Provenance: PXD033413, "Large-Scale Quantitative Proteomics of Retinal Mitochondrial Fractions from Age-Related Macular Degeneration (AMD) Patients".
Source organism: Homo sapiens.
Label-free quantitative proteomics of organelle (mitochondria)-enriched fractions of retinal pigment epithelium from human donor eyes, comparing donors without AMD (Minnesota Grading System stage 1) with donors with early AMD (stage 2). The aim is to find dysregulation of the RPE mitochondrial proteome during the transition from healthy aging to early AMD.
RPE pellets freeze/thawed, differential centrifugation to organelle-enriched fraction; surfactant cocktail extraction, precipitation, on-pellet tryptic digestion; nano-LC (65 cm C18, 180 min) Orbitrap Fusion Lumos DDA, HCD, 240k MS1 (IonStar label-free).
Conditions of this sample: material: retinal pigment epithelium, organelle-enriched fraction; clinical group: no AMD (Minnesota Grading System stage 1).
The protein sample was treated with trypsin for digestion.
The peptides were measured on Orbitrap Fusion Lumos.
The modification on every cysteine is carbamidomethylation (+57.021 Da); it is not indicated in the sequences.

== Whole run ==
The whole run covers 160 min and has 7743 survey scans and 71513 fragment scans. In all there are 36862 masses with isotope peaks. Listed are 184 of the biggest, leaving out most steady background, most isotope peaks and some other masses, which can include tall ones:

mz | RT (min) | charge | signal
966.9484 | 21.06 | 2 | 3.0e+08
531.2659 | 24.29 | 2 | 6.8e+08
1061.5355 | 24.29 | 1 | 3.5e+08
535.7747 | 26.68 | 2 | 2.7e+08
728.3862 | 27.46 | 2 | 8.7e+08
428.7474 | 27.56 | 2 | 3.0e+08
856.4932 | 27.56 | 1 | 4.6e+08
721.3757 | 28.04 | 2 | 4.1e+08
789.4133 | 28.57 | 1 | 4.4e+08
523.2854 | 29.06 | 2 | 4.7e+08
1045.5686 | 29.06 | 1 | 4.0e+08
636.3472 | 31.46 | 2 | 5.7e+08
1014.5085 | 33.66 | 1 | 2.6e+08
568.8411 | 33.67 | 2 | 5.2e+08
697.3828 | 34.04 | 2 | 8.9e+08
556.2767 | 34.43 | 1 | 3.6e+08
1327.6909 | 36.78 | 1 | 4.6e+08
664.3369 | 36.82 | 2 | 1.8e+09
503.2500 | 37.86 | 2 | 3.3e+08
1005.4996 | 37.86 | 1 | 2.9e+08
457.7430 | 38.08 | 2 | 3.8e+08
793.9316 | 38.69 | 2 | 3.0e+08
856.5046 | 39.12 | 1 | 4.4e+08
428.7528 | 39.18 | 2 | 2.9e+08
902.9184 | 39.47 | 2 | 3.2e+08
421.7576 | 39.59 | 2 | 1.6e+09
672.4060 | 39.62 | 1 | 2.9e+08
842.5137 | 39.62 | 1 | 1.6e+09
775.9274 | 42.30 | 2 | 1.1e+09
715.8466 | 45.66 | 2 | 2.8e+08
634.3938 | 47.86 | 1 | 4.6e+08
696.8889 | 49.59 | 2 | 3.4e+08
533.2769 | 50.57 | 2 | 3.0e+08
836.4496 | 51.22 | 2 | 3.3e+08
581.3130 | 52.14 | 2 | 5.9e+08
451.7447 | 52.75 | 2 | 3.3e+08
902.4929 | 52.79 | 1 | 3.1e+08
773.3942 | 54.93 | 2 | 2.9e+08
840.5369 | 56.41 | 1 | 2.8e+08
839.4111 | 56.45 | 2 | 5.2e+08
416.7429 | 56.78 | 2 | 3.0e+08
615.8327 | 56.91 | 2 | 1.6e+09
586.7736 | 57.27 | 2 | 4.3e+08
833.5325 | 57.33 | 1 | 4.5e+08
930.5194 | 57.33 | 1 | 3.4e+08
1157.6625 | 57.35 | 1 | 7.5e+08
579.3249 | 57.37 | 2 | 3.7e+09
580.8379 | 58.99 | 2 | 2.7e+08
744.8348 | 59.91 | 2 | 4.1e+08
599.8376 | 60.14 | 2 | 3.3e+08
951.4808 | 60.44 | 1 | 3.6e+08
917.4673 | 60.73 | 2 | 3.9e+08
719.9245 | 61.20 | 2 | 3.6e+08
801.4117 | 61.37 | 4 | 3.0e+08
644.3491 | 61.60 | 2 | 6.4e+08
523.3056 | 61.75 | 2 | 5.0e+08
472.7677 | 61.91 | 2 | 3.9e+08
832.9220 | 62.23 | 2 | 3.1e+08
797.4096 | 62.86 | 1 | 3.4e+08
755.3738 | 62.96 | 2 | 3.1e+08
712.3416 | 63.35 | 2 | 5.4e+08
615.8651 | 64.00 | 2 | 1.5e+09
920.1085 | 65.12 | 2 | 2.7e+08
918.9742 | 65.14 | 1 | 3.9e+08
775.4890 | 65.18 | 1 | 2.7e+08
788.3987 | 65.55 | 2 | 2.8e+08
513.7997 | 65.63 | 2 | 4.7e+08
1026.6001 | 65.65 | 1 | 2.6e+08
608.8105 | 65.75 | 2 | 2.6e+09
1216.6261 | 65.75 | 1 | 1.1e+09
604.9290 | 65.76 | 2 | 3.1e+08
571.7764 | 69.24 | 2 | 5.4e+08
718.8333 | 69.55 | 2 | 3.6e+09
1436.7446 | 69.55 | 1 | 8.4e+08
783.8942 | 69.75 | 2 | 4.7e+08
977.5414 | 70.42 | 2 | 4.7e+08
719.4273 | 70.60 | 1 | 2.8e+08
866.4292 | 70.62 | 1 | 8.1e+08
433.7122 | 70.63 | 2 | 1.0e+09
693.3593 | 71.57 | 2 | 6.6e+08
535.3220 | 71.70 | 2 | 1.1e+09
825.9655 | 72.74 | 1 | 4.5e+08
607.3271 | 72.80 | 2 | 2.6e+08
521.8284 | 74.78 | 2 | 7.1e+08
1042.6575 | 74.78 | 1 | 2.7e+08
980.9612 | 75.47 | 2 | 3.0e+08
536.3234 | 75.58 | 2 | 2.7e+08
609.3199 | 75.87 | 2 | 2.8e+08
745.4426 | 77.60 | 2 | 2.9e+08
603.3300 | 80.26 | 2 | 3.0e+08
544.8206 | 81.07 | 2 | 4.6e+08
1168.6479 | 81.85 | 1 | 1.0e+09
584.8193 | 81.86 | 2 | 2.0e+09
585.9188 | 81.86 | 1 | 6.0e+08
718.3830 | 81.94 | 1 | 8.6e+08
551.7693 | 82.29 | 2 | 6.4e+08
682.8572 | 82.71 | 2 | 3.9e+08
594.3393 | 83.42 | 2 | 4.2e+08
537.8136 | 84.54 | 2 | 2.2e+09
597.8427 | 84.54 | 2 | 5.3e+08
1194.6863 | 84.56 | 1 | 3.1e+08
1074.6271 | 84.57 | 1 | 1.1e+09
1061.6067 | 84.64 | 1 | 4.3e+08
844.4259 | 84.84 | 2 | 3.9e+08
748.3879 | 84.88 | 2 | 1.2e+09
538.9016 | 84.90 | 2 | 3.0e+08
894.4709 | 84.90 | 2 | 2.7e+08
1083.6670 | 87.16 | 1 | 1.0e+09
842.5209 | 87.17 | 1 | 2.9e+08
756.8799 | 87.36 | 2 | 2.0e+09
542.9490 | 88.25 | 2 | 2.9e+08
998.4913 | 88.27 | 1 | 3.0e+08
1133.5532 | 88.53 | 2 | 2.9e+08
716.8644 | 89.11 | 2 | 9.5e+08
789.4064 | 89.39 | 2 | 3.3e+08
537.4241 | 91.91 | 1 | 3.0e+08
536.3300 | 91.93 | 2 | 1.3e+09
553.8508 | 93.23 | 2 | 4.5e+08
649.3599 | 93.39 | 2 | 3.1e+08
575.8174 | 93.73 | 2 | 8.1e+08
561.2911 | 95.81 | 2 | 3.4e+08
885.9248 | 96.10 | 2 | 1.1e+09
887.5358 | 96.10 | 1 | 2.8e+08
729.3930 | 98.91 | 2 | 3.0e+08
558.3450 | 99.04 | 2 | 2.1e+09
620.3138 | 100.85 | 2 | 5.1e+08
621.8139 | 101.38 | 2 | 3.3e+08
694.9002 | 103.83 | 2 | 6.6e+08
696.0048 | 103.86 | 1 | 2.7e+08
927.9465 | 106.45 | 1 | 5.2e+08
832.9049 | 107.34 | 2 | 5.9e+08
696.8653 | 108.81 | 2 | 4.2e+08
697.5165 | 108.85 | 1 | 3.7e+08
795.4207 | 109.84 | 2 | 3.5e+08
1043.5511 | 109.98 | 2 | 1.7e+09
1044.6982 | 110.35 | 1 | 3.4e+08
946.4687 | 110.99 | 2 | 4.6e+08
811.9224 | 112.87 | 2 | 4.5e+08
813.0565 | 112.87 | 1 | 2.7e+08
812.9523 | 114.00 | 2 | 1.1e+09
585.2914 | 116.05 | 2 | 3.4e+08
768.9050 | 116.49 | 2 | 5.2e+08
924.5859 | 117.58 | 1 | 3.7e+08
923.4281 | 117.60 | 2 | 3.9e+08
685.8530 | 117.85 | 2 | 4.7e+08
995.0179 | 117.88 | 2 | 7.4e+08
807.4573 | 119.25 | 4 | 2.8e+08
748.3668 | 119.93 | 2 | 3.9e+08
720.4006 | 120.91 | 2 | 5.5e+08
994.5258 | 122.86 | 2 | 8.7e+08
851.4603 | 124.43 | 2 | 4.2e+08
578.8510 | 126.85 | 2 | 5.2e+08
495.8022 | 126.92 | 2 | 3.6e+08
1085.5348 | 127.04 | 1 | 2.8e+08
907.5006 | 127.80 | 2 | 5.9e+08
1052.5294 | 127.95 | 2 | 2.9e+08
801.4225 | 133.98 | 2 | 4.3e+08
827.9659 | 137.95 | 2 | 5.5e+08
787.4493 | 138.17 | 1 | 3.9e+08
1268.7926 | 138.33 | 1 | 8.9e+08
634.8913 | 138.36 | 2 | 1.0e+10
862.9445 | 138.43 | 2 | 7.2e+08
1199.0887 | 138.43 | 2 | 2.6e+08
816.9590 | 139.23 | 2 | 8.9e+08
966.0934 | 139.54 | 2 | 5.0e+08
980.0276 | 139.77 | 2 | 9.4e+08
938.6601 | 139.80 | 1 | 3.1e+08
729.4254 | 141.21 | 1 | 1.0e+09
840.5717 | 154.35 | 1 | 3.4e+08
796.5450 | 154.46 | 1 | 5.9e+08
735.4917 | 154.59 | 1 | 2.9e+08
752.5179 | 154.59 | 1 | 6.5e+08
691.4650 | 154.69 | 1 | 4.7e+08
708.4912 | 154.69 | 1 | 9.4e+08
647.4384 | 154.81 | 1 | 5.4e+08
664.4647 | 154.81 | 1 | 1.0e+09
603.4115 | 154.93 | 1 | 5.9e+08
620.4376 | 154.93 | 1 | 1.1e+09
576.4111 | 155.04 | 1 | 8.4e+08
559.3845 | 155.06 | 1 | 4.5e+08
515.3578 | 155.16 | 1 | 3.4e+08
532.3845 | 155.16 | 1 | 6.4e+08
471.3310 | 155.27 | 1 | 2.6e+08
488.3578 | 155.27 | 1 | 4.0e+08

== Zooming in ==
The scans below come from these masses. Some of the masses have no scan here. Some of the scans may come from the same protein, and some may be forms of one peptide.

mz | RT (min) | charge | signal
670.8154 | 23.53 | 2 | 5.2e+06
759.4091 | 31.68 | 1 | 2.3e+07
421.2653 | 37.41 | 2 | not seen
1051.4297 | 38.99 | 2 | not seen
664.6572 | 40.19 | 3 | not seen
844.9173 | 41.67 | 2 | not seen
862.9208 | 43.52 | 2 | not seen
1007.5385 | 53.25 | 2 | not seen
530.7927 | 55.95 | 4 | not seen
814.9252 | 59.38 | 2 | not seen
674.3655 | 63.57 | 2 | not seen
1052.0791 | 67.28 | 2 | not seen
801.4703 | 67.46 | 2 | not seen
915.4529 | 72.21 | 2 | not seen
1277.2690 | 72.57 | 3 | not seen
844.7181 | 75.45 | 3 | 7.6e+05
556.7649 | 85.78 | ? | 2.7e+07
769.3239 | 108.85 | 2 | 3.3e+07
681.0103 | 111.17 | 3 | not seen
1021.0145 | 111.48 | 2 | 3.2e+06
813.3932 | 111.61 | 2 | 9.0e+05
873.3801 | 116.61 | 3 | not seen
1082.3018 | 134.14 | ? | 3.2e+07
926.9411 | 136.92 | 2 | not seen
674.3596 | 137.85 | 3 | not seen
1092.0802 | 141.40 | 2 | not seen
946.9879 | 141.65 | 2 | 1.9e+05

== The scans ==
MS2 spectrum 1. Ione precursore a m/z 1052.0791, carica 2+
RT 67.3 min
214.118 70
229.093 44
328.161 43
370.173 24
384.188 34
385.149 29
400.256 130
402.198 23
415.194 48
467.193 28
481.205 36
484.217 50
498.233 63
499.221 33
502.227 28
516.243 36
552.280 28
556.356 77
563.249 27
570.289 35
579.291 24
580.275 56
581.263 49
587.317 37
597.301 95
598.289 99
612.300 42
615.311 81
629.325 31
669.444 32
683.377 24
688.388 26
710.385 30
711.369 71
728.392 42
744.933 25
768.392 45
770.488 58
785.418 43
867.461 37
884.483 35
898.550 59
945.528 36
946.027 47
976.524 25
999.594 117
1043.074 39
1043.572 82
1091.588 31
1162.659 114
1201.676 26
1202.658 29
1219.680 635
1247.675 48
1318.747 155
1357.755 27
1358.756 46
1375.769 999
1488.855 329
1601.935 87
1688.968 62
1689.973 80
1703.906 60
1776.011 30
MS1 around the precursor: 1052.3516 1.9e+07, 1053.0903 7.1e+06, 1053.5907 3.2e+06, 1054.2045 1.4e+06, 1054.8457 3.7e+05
Best candidate: VNNSSLIGVGYTQTLRPGVK (confident)
From: Non-selective voltage-gated ion channel VDAC2 (VDAC2, P45880)
Assignments: 214.118 is b2, 229.093 is int(NN), 328.161 is b3, 400.256 is y4, 402.198 is int(NSSL), 415.194 is b4, 484.217 is b5-H2O, 502.227 is b5, 556.356 is y5, 587.317 is a6, 597.301 is b6-H2O, 598.289 is b6-NH3, 615.311 is b6, 669.444 is y6, 688.388 is y13++, 710.385 is b7-H2O, 711.369 is b7-NH3, 728.392 is b7, 744.933 is y14++, 768.392 is b8-NH3, 770.488 is y7, 785.418 is b8, 867.461 is b9-NH3, 884.483 is b9, 898.550 is y8, 945.528 is y18++, 946.027 is y18++ isotope, 999.594 is y9, 1043.074 is p-H2O++, 1043.572 is p-NH3++, 1162.659 is y10, 1201.676 is y11-H2O, 1202.658 is y11-NH3, 1219.680 is y11, 1318.747 is y12, 1357.755 is y13-H2O, 1375.769 is y13, 1488.855 is y14, 1601.935 is y15, 1688.968 is y16, 1689.973 is y16 isotope, 1703.906 is b16, 1776.011 is y17

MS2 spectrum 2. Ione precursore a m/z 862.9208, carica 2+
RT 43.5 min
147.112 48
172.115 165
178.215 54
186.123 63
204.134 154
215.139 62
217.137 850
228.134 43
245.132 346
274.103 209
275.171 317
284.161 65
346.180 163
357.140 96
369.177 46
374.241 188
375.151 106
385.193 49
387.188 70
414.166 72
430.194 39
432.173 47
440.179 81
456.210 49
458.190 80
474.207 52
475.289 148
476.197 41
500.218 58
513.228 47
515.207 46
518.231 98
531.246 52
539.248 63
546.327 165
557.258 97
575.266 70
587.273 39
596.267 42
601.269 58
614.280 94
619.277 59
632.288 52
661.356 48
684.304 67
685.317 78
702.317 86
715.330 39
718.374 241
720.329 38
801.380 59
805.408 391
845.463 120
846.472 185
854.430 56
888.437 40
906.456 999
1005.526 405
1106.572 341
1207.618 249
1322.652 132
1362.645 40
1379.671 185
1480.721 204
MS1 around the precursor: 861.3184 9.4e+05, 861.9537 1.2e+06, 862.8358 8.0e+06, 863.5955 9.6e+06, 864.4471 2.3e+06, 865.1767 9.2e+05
Best candidate: MLTGDTTVTSGDATVAGK (confident)
From: Retinal-specific phospholipid-transporting ATPase ABCA4 (ABCA4, P78363)
Assignments: 147.112 is y1, 186.123 is y2-H2O, 204.134 is y2, 215.139 is int(LT), 217.137 is a2, 228.134 is int(VAG), 245.132 is b2, 274.103 is int(TGD), 275.171 is y3, 346.180 is b3, 374.241 is y4, 375.151 is int(TGDT), 385.193 is b4-H2O, 387.188 is int(LTGD), 475.289 is y5, 500.218 is b5-H2O, 518.231 is b5, 546.327 is y6, 601.269 is b6-H2O, 619.277 is b6, 661.356 is y7, 702.317 is b7-H2O, 718.374 is y8, 720.329 is b7, 801.380 is b8-H2O, 805.408 is y9, 888.437 is y10-H2O, 906.456 is y10, 1005.526 is y11, 1106.572 is y12, 1207.618 is y13, 1322.652 is y14, 1362.645 is y15-NH3, 1379.671 is y15, 1480.721 is y16

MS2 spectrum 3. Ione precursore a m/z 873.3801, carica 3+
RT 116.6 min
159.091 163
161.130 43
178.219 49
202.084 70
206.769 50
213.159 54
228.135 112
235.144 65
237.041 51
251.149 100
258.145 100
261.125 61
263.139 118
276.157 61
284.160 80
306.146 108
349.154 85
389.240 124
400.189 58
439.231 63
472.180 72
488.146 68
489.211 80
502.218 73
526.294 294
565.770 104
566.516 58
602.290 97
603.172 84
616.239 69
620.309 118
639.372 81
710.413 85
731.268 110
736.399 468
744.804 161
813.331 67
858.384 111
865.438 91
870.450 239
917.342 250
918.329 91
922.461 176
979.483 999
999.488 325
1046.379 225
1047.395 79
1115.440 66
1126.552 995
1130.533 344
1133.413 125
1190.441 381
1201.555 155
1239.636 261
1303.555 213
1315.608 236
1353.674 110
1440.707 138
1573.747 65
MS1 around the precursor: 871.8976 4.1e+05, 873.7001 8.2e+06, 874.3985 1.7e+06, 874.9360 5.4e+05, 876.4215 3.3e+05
Best candidate: KPDCDDWESGLNAMECALHLEK (confident)
From: Ferritin heavy chain (FTH1, P02794)
Assignments: 159.091 is imm(W), 258.145 is y2-H2O, 276.157 is y2, 389.240 is y3, 488.146 is int(PDCD), 526.294 is y4, 565.770 is y9++, 603.172 is int(PDCDD), 616.239 is b5, 639.372 is y5, 710.413 is y6, 731.268 is b6, 744.804 is b13++, 870.450 is y7, 917.342 is b7, 999.488 is y8, 1046.379 is b8, 1115.440 is b19++, 1130.533 is y9, 1133.413 is b9, 1190.441 is b10, 1201.555 is y10, 1315.608 is y11
Another precursor seems to contribute: SAFSNLFGGEPLSYTR [z=2] - 306.146 is b3, 439.231 is y3, 736.399 is y6, 865.438 is y7, 922.461 is y8, 979.483 is y9, 1126.552 is y10, 1239.636 is y11, 1353.674 is y12, 1440.707 is y13

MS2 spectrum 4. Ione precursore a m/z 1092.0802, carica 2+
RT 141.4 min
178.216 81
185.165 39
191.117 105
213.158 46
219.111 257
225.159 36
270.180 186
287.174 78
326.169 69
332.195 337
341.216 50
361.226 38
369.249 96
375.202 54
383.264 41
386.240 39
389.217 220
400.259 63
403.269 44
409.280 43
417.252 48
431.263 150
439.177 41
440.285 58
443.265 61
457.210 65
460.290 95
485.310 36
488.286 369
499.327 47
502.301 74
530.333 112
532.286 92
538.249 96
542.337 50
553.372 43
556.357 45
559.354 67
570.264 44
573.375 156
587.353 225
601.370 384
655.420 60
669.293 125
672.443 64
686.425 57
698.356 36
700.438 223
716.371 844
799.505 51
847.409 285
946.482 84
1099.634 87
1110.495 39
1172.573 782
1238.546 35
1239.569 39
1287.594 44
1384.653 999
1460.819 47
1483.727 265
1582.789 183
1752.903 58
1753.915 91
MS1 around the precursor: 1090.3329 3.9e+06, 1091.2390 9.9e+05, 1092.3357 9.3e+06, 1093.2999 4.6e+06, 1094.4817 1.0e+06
Best candidate: AFLVGIVVPDPEVMPSWAQK (confident)
From: Long-chain-fatty-acid--CoA ligase 6 (ACSL6, Q9UKU0)
Assignments: 185.165 is int(LV-CO), 191.117 is a2, 213.158 is int(LV), 219.111 is b2, 270.180 is int(LVG), 326.169 is int(PEV), 332.195 is b3, 369.249 is int(VGIV), 383.264 is int(LVGI), 403.269 is a4, 409.280 is int(IVVP), 431.263 is b4, 457.210 is int(PEVM), 460.290 is a5, 488.286 is b5, 532.286 is y4, 538.249 is int(PDPEV), 570.264 is int(PSWAQ), 573.375 is a6, 601.370 is b6, 669.293 is int(PDPEVM), 672.443 is a7, 698.356 is y6-H2O, 700.438 is b7, 716.371 is y6, 799.505 is b8, 847.409 is y7, 946.482 is y8, 1172.573 is y10, 1287.594 is y11, 1384.653 is y12, 1483.727 is y13, 1582.789 is y14, 1752.903 is y16, 1753.915 is y16 isotope

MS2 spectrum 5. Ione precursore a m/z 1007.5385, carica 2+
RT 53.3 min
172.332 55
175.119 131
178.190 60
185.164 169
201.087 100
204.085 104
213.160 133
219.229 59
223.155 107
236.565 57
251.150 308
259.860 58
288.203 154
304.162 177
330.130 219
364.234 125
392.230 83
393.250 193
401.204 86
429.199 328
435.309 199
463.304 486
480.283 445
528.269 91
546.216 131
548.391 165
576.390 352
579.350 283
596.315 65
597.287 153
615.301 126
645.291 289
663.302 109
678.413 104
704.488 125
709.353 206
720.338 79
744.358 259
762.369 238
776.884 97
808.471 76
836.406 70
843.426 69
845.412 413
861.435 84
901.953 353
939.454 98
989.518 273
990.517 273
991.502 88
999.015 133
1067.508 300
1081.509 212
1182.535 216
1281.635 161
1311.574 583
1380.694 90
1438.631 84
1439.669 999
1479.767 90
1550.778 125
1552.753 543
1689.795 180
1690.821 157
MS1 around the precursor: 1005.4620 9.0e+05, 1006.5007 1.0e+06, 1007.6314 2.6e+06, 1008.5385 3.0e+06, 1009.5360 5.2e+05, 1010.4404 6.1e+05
Best candidate: no reliable match

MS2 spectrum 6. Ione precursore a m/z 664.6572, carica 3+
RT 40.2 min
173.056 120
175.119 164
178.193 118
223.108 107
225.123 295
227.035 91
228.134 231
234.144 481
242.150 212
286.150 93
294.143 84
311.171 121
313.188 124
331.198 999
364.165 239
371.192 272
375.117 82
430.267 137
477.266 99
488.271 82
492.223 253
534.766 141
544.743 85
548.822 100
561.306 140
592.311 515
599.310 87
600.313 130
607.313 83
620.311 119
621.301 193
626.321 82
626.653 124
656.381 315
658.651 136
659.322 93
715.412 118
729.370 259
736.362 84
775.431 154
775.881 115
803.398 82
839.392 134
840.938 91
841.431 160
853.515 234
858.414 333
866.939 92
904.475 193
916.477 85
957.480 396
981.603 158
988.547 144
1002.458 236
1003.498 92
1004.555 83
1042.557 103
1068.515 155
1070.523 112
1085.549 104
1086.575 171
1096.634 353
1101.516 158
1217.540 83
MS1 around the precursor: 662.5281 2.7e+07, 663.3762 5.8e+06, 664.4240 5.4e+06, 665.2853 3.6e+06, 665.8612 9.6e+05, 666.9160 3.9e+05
Best candidate: N[Deamidated]GSDDQDKKVETLMVPSK (probable)
From: Kinectin (KTN1, Q86UP2)
Assignments: 173.056 is b2, 234.144 is y2, 313.188 is y3-H2O, 331.198 is y3, 375.117 is b4, 430.267 is y4, 544.743 is b10++, 561.306 is y5, 656.381 is y6-H2O, 658.651 is p-H2O+++, 775.431 is y7, 858.414 is y15-NH3++, 866.939 is y15++, 904.475 is y8, 1217.540 is b11

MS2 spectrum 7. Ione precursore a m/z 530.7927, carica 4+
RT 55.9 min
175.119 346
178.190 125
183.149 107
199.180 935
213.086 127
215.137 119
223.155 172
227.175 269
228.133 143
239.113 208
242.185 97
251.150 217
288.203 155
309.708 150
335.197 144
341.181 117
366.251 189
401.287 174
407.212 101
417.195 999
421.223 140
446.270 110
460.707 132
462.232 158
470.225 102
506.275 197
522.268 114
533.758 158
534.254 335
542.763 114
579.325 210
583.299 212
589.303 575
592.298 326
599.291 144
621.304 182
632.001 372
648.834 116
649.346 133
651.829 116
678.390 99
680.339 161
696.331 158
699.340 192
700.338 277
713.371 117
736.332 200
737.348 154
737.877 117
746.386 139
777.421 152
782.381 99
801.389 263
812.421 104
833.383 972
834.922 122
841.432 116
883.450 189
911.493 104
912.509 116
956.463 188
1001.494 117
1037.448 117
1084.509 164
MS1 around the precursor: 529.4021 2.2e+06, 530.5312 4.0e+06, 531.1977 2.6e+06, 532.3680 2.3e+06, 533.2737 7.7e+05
Best candidate: LLKPDKEIVQDGDHMIIR (confident)
From: Retinol-binding protein 1 (RBP1, P09455)
Assignments: 175.119 is y1, 199.180 is a2, 213.086 is int(PD), 227.175 is b2, 228.133 is int(VQ), 242.185 is int(LK), 288.203 is y2, 335.197 is y5++, 341.181 is int(KPD), 401.287 is y3, 421.223 is y7++, 470.225 is y8-NH3++, 533.758 is y9-H2O++, 534.254 is y9-NH3++, 542.763 is y9++, 583.299 is y10-H2O++, 589.303 is y15+++, 592.298 is y10++, 632.001 is y16+++, 648.834 is y11++, 649.346 is b17+++, 713.371 is y12++, 834.922 is y14++, 841.432 is y7, 883.450 is y15++, 956.463 is y8, 1084.509 is y9

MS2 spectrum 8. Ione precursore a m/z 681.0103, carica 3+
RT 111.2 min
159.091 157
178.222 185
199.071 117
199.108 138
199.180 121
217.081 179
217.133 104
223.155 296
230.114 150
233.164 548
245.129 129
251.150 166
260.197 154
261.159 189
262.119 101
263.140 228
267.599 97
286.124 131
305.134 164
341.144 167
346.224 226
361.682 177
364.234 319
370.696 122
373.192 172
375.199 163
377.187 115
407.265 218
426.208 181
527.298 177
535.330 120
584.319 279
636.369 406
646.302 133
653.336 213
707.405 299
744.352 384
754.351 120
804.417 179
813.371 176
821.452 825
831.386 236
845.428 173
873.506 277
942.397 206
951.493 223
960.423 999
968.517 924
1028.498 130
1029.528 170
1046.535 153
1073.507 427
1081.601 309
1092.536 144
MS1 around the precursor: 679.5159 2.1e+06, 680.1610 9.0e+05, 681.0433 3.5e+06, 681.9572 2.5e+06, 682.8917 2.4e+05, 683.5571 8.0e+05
Best candidate: HILYGCSELFNATQFIK (confident)
From: Sec1 family domain-containing protein 1 (SCFD1, Q8WVM8)
Assignments: 199.071 is int(SE-H2O), 217.081 is int(SE), 223.155 is a2, 230.114 is int(TQ), 233.164 is int(LF-CO), 251.150 is b2, 260.197 is y2, 261.159 is int(LF), 262.119 is int(FN), 346.224 is b3-H2O, 364.234 is b3, 375.199 is int(LFN), 407.265 is y3, 527.298 is b4, 535.330 is y4, 584.319 is b5, 636.369 is y5, 707.405 is y6, 744.352 is b6, 804.417 is y7-NH3, 813.371 is b7-H2O, 821.452 is y7, 831.386 is b7, 951.493 is y8-NH3, 960.423 is b8, 968.517 is y8, 1073.507 is b9, 1081.601 is y9

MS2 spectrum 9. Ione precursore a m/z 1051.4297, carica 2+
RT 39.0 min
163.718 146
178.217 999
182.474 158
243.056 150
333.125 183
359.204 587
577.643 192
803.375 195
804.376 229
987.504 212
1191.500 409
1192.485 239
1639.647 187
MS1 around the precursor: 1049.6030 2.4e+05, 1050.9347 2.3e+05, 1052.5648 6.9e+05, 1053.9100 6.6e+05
Best candidate: TCAESDFVCNNGQCVPSR at M+1 (possible)
From: Very low-density lipoprotein receptor (VLDLR, P98155), if the peptide is right
Assignments: 333.125 is b3, 359.204 is y3, 803.375 is y7, 804.376 is y7 isotope, 1191.500 is y10

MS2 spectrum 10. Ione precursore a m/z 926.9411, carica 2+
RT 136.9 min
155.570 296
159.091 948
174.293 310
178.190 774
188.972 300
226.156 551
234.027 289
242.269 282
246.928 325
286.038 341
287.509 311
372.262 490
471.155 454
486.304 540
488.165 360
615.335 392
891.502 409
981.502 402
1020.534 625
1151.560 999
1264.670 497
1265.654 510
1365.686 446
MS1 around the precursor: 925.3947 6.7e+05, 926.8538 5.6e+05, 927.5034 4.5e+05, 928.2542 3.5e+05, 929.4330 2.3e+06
Best candidate: WGEDTLMEYLENPKK (confident)
From: Cytochrome c (CYCS, P99999)
Assignments: 159.091 is imm(W), 226.156 is int(PK), 372.262 is y3, 486.304 is y4, 615.335 is y5, 891.502 is y7, 1020.534 is y8, 1151.560 is y9, 1264.670 is y10, 1365.686 is y11

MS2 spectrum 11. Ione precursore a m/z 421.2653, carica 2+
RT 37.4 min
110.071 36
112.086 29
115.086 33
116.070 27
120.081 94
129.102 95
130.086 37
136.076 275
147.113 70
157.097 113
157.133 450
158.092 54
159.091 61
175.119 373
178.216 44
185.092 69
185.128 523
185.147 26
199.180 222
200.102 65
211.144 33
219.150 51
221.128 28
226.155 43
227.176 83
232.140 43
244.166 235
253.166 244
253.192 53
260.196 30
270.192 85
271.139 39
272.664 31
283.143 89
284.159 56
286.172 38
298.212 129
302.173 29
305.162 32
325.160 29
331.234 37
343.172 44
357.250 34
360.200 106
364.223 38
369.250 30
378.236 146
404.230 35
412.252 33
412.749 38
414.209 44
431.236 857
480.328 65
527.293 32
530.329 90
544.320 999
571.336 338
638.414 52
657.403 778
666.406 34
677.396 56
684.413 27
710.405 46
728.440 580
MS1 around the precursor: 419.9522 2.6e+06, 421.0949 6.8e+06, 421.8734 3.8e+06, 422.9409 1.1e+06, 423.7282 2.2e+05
Best candidate: IAIIAQGR (confident)
From: Retinal-specific phospholipid-transporting ATPase ABCA4 (ABCA4, P78363)
Assignments: 112.086 is imm(R-NH3), 157.133 is a2, 158.092 is y1-NH3, 175.119 is y1, 185.128 is b2, 199.180 is int(II-CO), 200.102 is int(AQ), 227.176 is int(II), 232.140 is y2, 272.664 is y5++, 298.212 is b3, 343.172 is y3-NH3, 360.200 is y3, 369.250 is int(AIIA), 412.749 is p-NH3++, 414.209 is y4-NH3, 431.236 is y4, 527.293 is y5-NH3, 544.320 is y5, 657.403 is y6, 728.440 is y7

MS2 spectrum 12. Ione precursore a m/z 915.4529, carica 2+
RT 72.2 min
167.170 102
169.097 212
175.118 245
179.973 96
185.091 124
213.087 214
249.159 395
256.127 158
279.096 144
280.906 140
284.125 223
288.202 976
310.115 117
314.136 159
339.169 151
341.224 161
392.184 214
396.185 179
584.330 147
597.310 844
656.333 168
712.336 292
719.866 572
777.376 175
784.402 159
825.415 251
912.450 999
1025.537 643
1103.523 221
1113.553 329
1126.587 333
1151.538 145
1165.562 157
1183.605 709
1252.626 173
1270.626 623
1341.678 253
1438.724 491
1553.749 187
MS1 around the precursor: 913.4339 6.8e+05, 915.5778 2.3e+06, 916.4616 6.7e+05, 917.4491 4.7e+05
Best candidate: LYDPASGTISLDGHDIR (confident)
From: ATP-binding cassette sub-family B member 10, mitochondrial (ABCB10, Q9NRK6)
Assignments: 169.097 is int(PA), 175.118 is y1, 185.091 is int(DP-CO), 213.087 is int(DP), 249.159 is a2, 256.127 is int(PAS), 279.096 is int(YD), 284.125 is int(DPA), 288.202 is y2, 310.115 is int(DGH), 392.184 is b3, 597.310 is y5, 712.336 is y6, 719.866 is y14++, 777.376 is y15++, 825.415 is y7, 912.450 is y8, 1025.537 is y9, 1126.587 is y10, 1183.605 is y11, 1252.626 is y12-H2O, 1270.626 is y12, 1341.678 is y13, 1438.724 is y14, 1553.749 is y15

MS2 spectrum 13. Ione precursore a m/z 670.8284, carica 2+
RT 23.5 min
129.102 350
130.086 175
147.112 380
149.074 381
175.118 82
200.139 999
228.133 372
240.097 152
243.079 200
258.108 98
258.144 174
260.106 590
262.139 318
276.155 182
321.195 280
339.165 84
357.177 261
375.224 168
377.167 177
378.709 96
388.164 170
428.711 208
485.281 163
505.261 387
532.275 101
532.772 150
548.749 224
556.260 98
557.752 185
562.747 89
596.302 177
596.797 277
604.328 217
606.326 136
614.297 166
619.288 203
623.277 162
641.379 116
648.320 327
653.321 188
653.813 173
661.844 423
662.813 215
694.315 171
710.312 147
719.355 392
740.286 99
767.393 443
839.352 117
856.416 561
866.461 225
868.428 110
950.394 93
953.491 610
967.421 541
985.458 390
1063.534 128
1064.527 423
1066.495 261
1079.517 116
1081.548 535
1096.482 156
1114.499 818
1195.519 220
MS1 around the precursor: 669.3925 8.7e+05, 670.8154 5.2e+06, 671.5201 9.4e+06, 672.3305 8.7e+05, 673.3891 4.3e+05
Best candidate: MQQSVYVKDDK (confident)
From: Kinectin (KTN1, Q86UP2)
Assignments: 129.102 is y1-H2O, 130.086 is y1-NH3, 147.112 is y1, 243.079 is b2-NH3, 260.106 is b2, 262.139 is y2, 377.167 is y3, 388.164 is b3, 505.261 is y4, 532.275 is y9-H2O++, 596.302 is y10-H2O++, 596.797 is y10-NH3++, 604.328 is y5, 767.393 is y6, 866.461 is y7, 953.491 is y8, 1063.534 is y9-H2O, 1064.527 is y9-NH3, 1079.517 is b9, 1081.548 is y9

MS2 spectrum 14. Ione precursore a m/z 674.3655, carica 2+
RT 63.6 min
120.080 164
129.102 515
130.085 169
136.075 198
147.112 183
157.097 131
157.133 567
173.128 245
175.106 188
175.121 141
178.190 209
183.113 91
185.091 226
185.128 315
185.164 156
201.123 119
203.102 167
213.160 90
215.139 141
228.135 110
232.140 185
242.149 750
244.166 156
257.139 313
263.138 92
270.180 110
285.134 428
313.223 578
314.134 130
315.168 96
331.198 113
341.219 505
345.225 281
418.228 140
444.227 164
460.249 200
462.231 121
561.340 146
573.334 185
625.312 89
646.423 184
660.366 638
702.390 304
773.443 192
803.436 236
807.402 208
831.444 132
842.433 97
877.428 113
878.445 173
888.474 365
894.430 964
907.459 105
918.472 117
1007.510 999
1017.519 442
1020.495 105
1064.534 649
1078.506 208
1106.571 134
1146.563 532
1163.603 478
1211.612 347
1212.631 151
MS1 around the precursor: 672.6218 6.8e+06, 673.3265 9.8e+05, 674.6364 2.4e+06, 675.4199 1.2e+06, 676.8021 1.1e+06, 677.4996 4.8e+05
Best candidate: ALGVISNFQSSPK (confident)
From: Transmembrane and coiled-coil domains protein 1 (TMCC1, O94876)
Assignments: 120.080 is imm(F), 129.102 is y1-H2O, 130.085 is y1-NH3, 147.112 is y1, 157.097 is int(GV), 157.133 is a2, 173.128 is int(IS-CO), 183.113 is int(IS-H2O), 185.091 is int(SP), 185.128 is b2, 185.164 is int(VI-CO), 201.123 is int(IS), 213.160 is int(VI), 242.149 is b3, 244.166 is y2, 270.180 is int(LGV), 313.223 is a4, 315.168 is int(ISN), 331.198 is y3, 341.219 is b4, 418.228 is y4, 462.231 is int(ISNF), 807.402 is y7, 894.430 is y8, 1007.510 is y9, 1017.519 is b10, 1106.571 is y10, 1146.563 is y11-NH3, 1163.603 is y11

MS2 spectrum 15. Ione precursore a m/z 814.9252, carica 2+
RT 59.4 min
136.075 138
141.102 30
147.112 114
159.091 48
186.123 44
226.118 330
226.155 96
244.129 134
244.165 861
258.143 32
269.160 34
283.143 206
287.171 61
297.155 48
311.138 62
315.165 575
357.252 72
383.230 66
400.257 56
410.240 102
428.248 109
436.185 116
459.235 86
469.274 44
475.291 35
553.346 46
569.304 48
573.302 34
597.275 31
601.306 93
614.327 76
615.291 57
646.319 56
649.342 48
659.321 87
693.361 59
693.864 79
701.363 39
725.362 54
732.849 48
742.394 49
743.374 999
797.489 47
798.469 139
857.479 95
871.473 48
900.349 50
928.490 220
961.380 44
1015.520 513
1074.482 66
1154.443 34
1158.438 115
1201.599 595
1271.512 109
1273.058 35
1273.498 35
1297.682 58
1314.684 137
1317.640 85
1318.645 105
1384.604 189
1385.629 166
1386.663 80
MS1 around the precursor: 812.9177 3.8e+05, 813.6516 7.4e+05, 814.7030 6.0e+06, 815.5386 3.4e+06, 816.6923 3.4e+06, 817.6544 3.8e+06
Best candidate: GSVAIWSGKPPICEK (confident)
From: Membrane cofactor protein (CD46, P15529)
Assignments: 147.112 is y1, 159.091 is imm(W), 186.123 is int(GK), 226.118 is b3-H2O, 226.155 is int(KP), 244.129 is b3, 258.143 is y2-H2O, 287.171 is a4, 297.155 is b4-H2O, 315.165 is b4, 400.257 is a5, 410.240 is b5-H2O, 428.248 is b5, 436.185 is y3, 459.235 is int(WSGK), 601.306 is y10++, 614.327 is b6, 646.319 is y5, 693.361 is y12++, 693.864 is y12++ isotope, 701.363 is b7, 725.362 is y6-H2O, 743.374 is y6, 871.473 is y7, 928.490 is y8, 1015.520 is y9, 1201.599 is y10, 1314.684 is y11

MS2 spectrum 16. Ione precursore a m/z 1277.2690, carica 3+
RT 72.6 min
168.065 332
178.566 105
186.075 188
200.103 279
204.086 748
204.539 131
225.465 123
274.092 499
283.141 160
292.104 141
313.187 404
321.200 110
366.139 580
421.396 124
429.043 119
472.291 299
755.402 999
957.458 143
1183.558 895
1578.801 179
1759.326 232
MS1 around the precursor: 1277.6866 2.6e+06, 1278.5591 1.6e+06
Best candidate: QAIPESEAEDQEREPPSATVSPGQIPESDPADLSPR (possible)
From: Protein MTSS 1 (MTSS1, O43312), if the peptide is right
Assignments: 200.103 is b2, 283.141 is int(PGQ), 313.187 is b3, 472.291 is y4, 755.402 is y7, 957.458 is y9, 1183.558 is y11, 1578.801 is y15, 1759.326 is y33++

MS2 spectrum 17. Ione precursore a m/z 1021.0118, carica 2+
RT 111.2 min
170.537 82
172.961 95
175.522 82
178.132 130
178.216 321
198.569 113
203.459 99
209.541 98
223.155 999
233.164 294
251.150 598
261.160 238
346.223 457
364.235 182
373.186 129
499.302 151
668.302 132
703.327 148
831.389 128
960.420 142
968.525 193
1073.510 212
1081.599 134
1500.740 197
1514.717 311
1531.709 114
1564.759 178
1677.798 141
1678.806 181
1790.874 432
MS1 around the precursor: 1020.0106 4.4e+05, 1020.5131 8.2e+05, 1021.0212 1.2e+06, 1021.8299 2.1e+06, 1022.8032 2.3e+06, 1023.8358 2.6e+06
Same neutral mass as scan 8, at another charge and at about the same time. Recurring here: that scan's b2, b3, b7, b8, b9, y8 and y9.
Best candidate: HILYGCSELFNATQFIK (probable)
From: Sec1 family domain-containing protein 1 (SCFD1, Q8WVM8)
Assignments: 223.155 is a2, 233.164 is int(LF-CO), 251.150 is b2, 261.160 is int(LF), 346.223 is b3-H2O, 364.235 is b3, 703.327 is b12++, 831.389 is b7, 960.420 is b8, 968.525 is y8, 1073.510 is b9, 1081.599 is y9, 1514.717 is y13, 1677.798 is y14, 1678.806 is y14 isotope, 1790.874 is y15

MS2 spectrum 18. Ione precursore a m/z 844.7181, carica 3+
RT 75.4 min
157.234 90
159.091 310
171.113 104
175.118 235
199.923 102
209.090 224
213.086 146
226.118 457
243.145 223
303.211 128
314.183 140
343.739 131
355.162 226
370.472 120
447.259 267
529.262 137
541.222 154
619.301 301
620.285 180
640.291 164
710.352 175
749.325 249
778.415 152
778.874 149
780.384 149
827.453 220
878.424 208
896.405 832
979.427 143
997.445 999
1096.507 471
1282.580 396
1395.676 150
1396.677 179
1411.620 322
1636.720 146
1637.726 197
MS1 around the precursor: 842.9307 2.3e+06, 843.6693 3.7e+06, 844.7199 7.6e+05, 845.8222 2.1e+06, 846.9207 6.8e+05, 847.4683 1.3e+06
Best candidate: NKAPSPDWPQEGEVTFENAEMR (confident)
From: ATP-binding cassette sub-family C member 5 (ABCC5, O15440)
Assignments: 159.091 is imm(W), 175.118 is y1, 213.086 is int(PD), 226.118 is b2-NH3, 243.145 is b2, 314.183 is b3, 355.162 is int(PQE), 620.285 is y5, 640.291 is int(PQEGEV), 710.352 is b7, 749.325 is y6, 878.424 is b8-H2O, 896.405 is y7, 979.427 is y8-H2O, 997.445 is y8, 1096.507 is y9, 1282.580 is y11, 1411.620 is y12, 1636.720 is y14, 1637.726 is y14 isotope

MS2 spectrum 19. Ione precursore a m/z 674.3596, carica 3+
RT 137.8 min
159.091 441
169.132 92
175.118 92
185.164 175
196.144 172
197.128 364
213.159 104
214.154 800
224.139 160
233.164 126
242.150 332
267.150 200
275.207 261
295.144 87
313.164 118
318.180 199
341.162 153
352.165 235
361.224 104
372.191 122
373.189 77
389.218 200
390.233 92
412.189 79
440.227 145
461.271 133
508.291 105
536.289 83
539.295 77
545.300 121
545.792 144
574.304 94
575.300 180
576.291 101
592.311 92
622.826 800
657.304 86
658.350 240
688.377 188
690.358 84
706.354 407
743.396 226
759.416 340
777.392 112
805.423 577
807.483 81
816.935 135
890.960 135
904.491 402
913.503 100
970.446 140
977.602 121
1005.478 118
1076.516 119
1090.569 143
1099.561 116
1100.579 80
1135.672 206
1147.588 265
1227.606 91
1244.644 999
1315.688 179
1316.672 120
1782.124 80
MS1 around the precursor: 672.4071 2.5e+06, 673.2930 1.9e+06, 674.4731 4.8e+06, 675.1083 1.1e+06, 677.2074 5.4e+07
Best candidate: QIFFGLAPGWVVNMADKK (confident)
From: Large ribosomal subunit protein uL15m (MRPL15, Q9P015)
Assignments: 159.091 is imm(W), 214.154 is a2, 224.139 is b2-H2O, 242.150 is b2, 267.150 is int(FF-CO), 275.207 is y2, 295.144 is int(FF), 318.180 is int(FGL), 341.162 is int(PGW), 352.165 is int(FFG), 361.224 is a3, 372.191 is b3-NH3, 389.218 is b3, 390.233 is y3, 440.227 is int(PGWV), 461.271 is y4, 508.291 is a4, 536.289 is b4, 539.295 is int(PGWVV), 545.792 is y9++, 574.304 is y10++, 575.300 is b5-H2O, 592.311 is y5, 622.826 is y11++, 658.350 is y12++, 688.377 is b6-H2O, 706.354 is y6, 743.396 is y14++, 759.416 is b7-H2O, 805.423 is y7, 816.935 is y15++, 904.491 is y8, 1090.569 is y9, 1147.588 is y10, 1244.644 is y11, 1315.688 is y12

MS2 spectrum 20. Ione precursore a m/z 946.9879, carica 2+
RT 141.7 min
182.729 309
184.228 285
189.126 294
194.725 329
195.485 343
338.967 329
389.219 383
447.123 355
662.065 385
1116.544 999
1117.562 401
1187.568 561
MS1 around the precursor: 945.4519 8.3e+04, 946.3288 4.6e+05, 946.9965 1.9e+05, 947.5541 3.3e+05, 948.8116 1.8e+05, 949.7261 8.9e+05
Against scan 19, the neutral mass is about 128.10 Da lighter. Shared peaks include scan 19's b3. Shifted by that mass: that scan's y11 to 1116.544 (y10 here), y12 to 1187.568 (y11 here).
Best candidate: QIFFGLAPGWVVNMADK (probable)
From: Large ribosomal subunit protein uL15m (MRPL15, Q9P015)
Assignments: 389.219 is b3, 1116.544 is y10, 1117.562 is b10, 1187.568 is y11

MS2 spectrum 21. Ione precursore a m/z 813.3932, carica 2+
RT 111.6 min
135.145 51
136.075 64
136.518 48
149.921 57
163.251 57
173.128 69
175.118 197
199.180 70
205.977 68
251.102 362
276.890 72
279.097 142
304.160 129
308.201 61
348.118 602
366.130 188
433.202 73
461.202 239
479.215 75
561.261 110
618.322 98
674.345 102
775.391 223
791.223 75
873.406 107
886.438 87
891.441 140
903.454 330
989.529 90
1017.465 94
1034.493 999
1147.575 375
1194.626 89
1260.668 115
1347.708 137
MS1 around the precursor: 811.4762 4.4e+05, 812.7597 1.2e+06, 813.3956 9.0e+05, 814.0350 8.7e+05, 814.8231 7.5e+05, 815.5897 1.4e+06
Best candidate: DYSLIMQTLQEER (confident)
From: Transmembrane and coiled-coil domains protein 1 (TMCC1, O94876)
Assignments: 136.075 is imm(Y), 175.118 is y1, 251.102 is a2, 279.097 is b2, 304.160 is y2, 348.118 is b3-H2O, 366.130 is b3, 433.202 is y3, 461.202 is b4-H2O, 479.215 is b4, 561.261 is y4, 674.345 is y5, 775.391 is y6, 886.438 is y7-NH3, 903.454 is y7, 1017.465 is y8-NH3, 1034.493 is y8, 1147.575 is y9, 1260.668 is y10, 1347.708 is y11

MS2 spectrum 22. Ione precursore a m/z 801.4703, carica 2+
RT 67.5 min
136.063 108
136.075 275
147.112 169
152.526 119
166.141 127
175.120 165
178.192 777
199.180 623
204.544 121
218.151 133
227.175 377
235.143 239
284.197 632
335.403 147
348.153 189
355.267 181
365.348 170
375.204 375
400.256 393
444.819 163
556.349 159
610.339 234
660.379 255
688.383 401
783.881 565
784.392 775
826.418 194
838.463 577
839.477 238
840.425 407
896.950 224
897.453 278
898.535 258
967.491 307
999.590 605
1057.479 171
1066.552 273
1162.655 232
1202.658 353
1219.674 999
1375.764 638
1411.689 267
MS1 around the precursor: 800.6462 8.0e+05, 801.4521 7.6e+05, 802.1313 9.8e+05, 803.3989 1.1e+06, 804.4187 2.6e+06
Compared with scan 1, the neutral mass is about 501.22 Da lighter. Recurring here: scan 1's y4, y5, y8, y9, y10, y11, y13 and y13++. Moved by the same mass: scan 1's b7 to 227.175 (b2 here), b8 to 284.197 (b3 here).
Best candidate: LIGVGYTQTLRPGVK (confident)
From: Non-selective voltage-gated ion channel VDAC2 (VDAC2, P45880)
Assignments: 136.075 is imm(Y), 147.112 is y1, 199.180 is a2, 227.175 is b2, 284.197 is b3, 400.256 is y4, 556.349 is y5, 610.339 is y11++, 688.383 is y13++, 898.535 is y8, 999.590 is y9, 1162.655 is y10, 1202.658 is y11-NH3, 1219.674 is y11, 1375.764 is y13

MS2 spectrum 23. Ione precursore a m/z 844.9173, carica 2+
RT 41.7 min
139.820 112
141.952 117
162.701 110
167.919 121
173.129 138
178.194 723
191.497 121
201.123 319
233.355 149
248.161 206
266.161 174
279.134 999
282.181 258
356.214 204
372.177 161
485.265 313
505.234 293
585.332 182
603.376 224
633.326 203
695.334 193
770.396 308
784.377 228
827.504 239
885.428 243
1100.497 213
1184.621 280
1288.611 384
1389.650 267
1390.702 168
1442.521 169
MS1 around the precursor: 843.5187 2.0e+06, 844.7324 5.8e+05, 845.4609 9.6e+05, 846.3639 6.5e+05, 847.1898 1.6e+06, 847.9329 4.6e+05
Best candidate: LSVTSTCGLHKPEPY (confident)
From: Laminin subunit beta-1 (LAMB1, P07942)
Assignments: 173.129 is a2, 201.123 is b2, 266.161 is int(HK), 279.134 is y2, 282.181 is b3-H2O, 505.234 is y4, 633.326 is y5, 695.334 is y12++, 770.396 is y6, 1184.621 is b11, 1288.611 is y11, 1389.650 is y12

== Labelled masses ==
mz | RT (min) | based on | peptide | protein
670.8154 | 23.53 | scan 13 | MQQSVYVKDDK | KTN1
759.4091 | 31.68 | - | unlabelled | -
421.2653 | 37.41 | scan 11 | IAIIAQGR | ABCA4
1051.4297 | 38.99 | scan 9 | TCAESDFVCNNGQCVPSR at M+1 (uncertain) | VLDLR, if the peptide is right
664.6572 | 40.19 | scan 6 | N[Deamidated]GSDDQDKKVETLMVPSK | KTN1
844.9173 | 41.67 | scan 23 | LSVTSTCGLHKPEPY | LAMB1
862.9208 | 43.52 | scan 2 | MLTGDTTVTSGDATVAGK | ABCA4
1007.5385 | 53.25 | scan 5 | unlabelled | -
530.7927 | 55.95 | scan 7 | LLKPDKEIVQDGDHMIIR | RBP1
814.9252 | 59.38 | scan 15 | GSVAIWSGKPPICEK | CD46
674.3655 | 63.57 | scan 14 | ALGVISNFQSSPK | TMCC1
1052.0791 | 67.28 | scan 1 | VNNSSLIGVGYTQTLRPGVK | VDAC2
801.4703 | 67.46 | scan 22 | LIGVGYTQTLRPGVK | VDAC2
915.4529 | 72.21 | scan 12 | LYDPASGTISLDGHDIR | ABCB10
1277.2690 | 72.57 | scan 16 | QAIPESEAEDQEREPPSATVSPGQIPESDPADLSPR (uncertain) | MTSS1, if the peptide is right
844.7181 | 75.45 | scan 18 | NKAPSPDWPQEGEVTFENAEMR | ABCC5
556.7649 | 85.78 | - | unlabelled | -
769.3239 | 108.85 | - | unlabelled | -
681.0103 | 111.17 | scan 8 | HILYGCSELFNATQFIK | SCFD1
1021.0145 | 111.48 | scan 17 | HILYGCSELFNATQFIK | SCFD1
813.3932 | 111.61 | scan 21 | DYSLIMQTLQEER | TMCC1
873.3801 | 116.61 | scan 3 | KPDCDDWESGLNAMECALHLEK | FTH1
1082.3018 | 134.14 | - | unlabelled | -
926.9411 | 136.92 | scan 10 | WGEDTLMEYLENPKK | CYCS
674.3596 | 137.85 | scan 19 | QIFFGLAPGWVVNMADKK | MRPL15
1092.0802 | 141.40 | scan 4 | AFLVGIVVPDPEVMPSWAQK | ACSL6
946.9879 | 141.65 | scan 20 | QIFFGLAPGWVVNMADK | MRPL15

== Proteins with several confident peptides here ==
- Scans 1 and 22: 2 peptides of Non-selective voltage-gated ion channel VDAC2 (VDAC2, P45880). These scans cover residues 248-267 of its 294 residues.
- Scans 2 and 11: 2 peptides of Retinal-specific phospholipid-transporting ATPase ABCA4 (ABCA4, P78363). These scans cover residues 1130-1137 and 1984-2001 of its 2273 residues.
- Scans 6 and 13: 2 peptides of Kinectin (KTN1, Q86UP2). These scans cover residues 172-189 and 671-681 of its 1357 residues.
- Scans 14 and 21: 2 peptides of Transmembrane and coiled-coil domains protein 1 (TMCC1, O94876). These scans cover residues 404-416 and 490-502 of its 653 residues.
- Scans 19 and 20: 2 peptides of Large ribosomal subunit protein uL15m (MRPL15, Q9P015). These scans cover residues 264-281 of its 296 residues.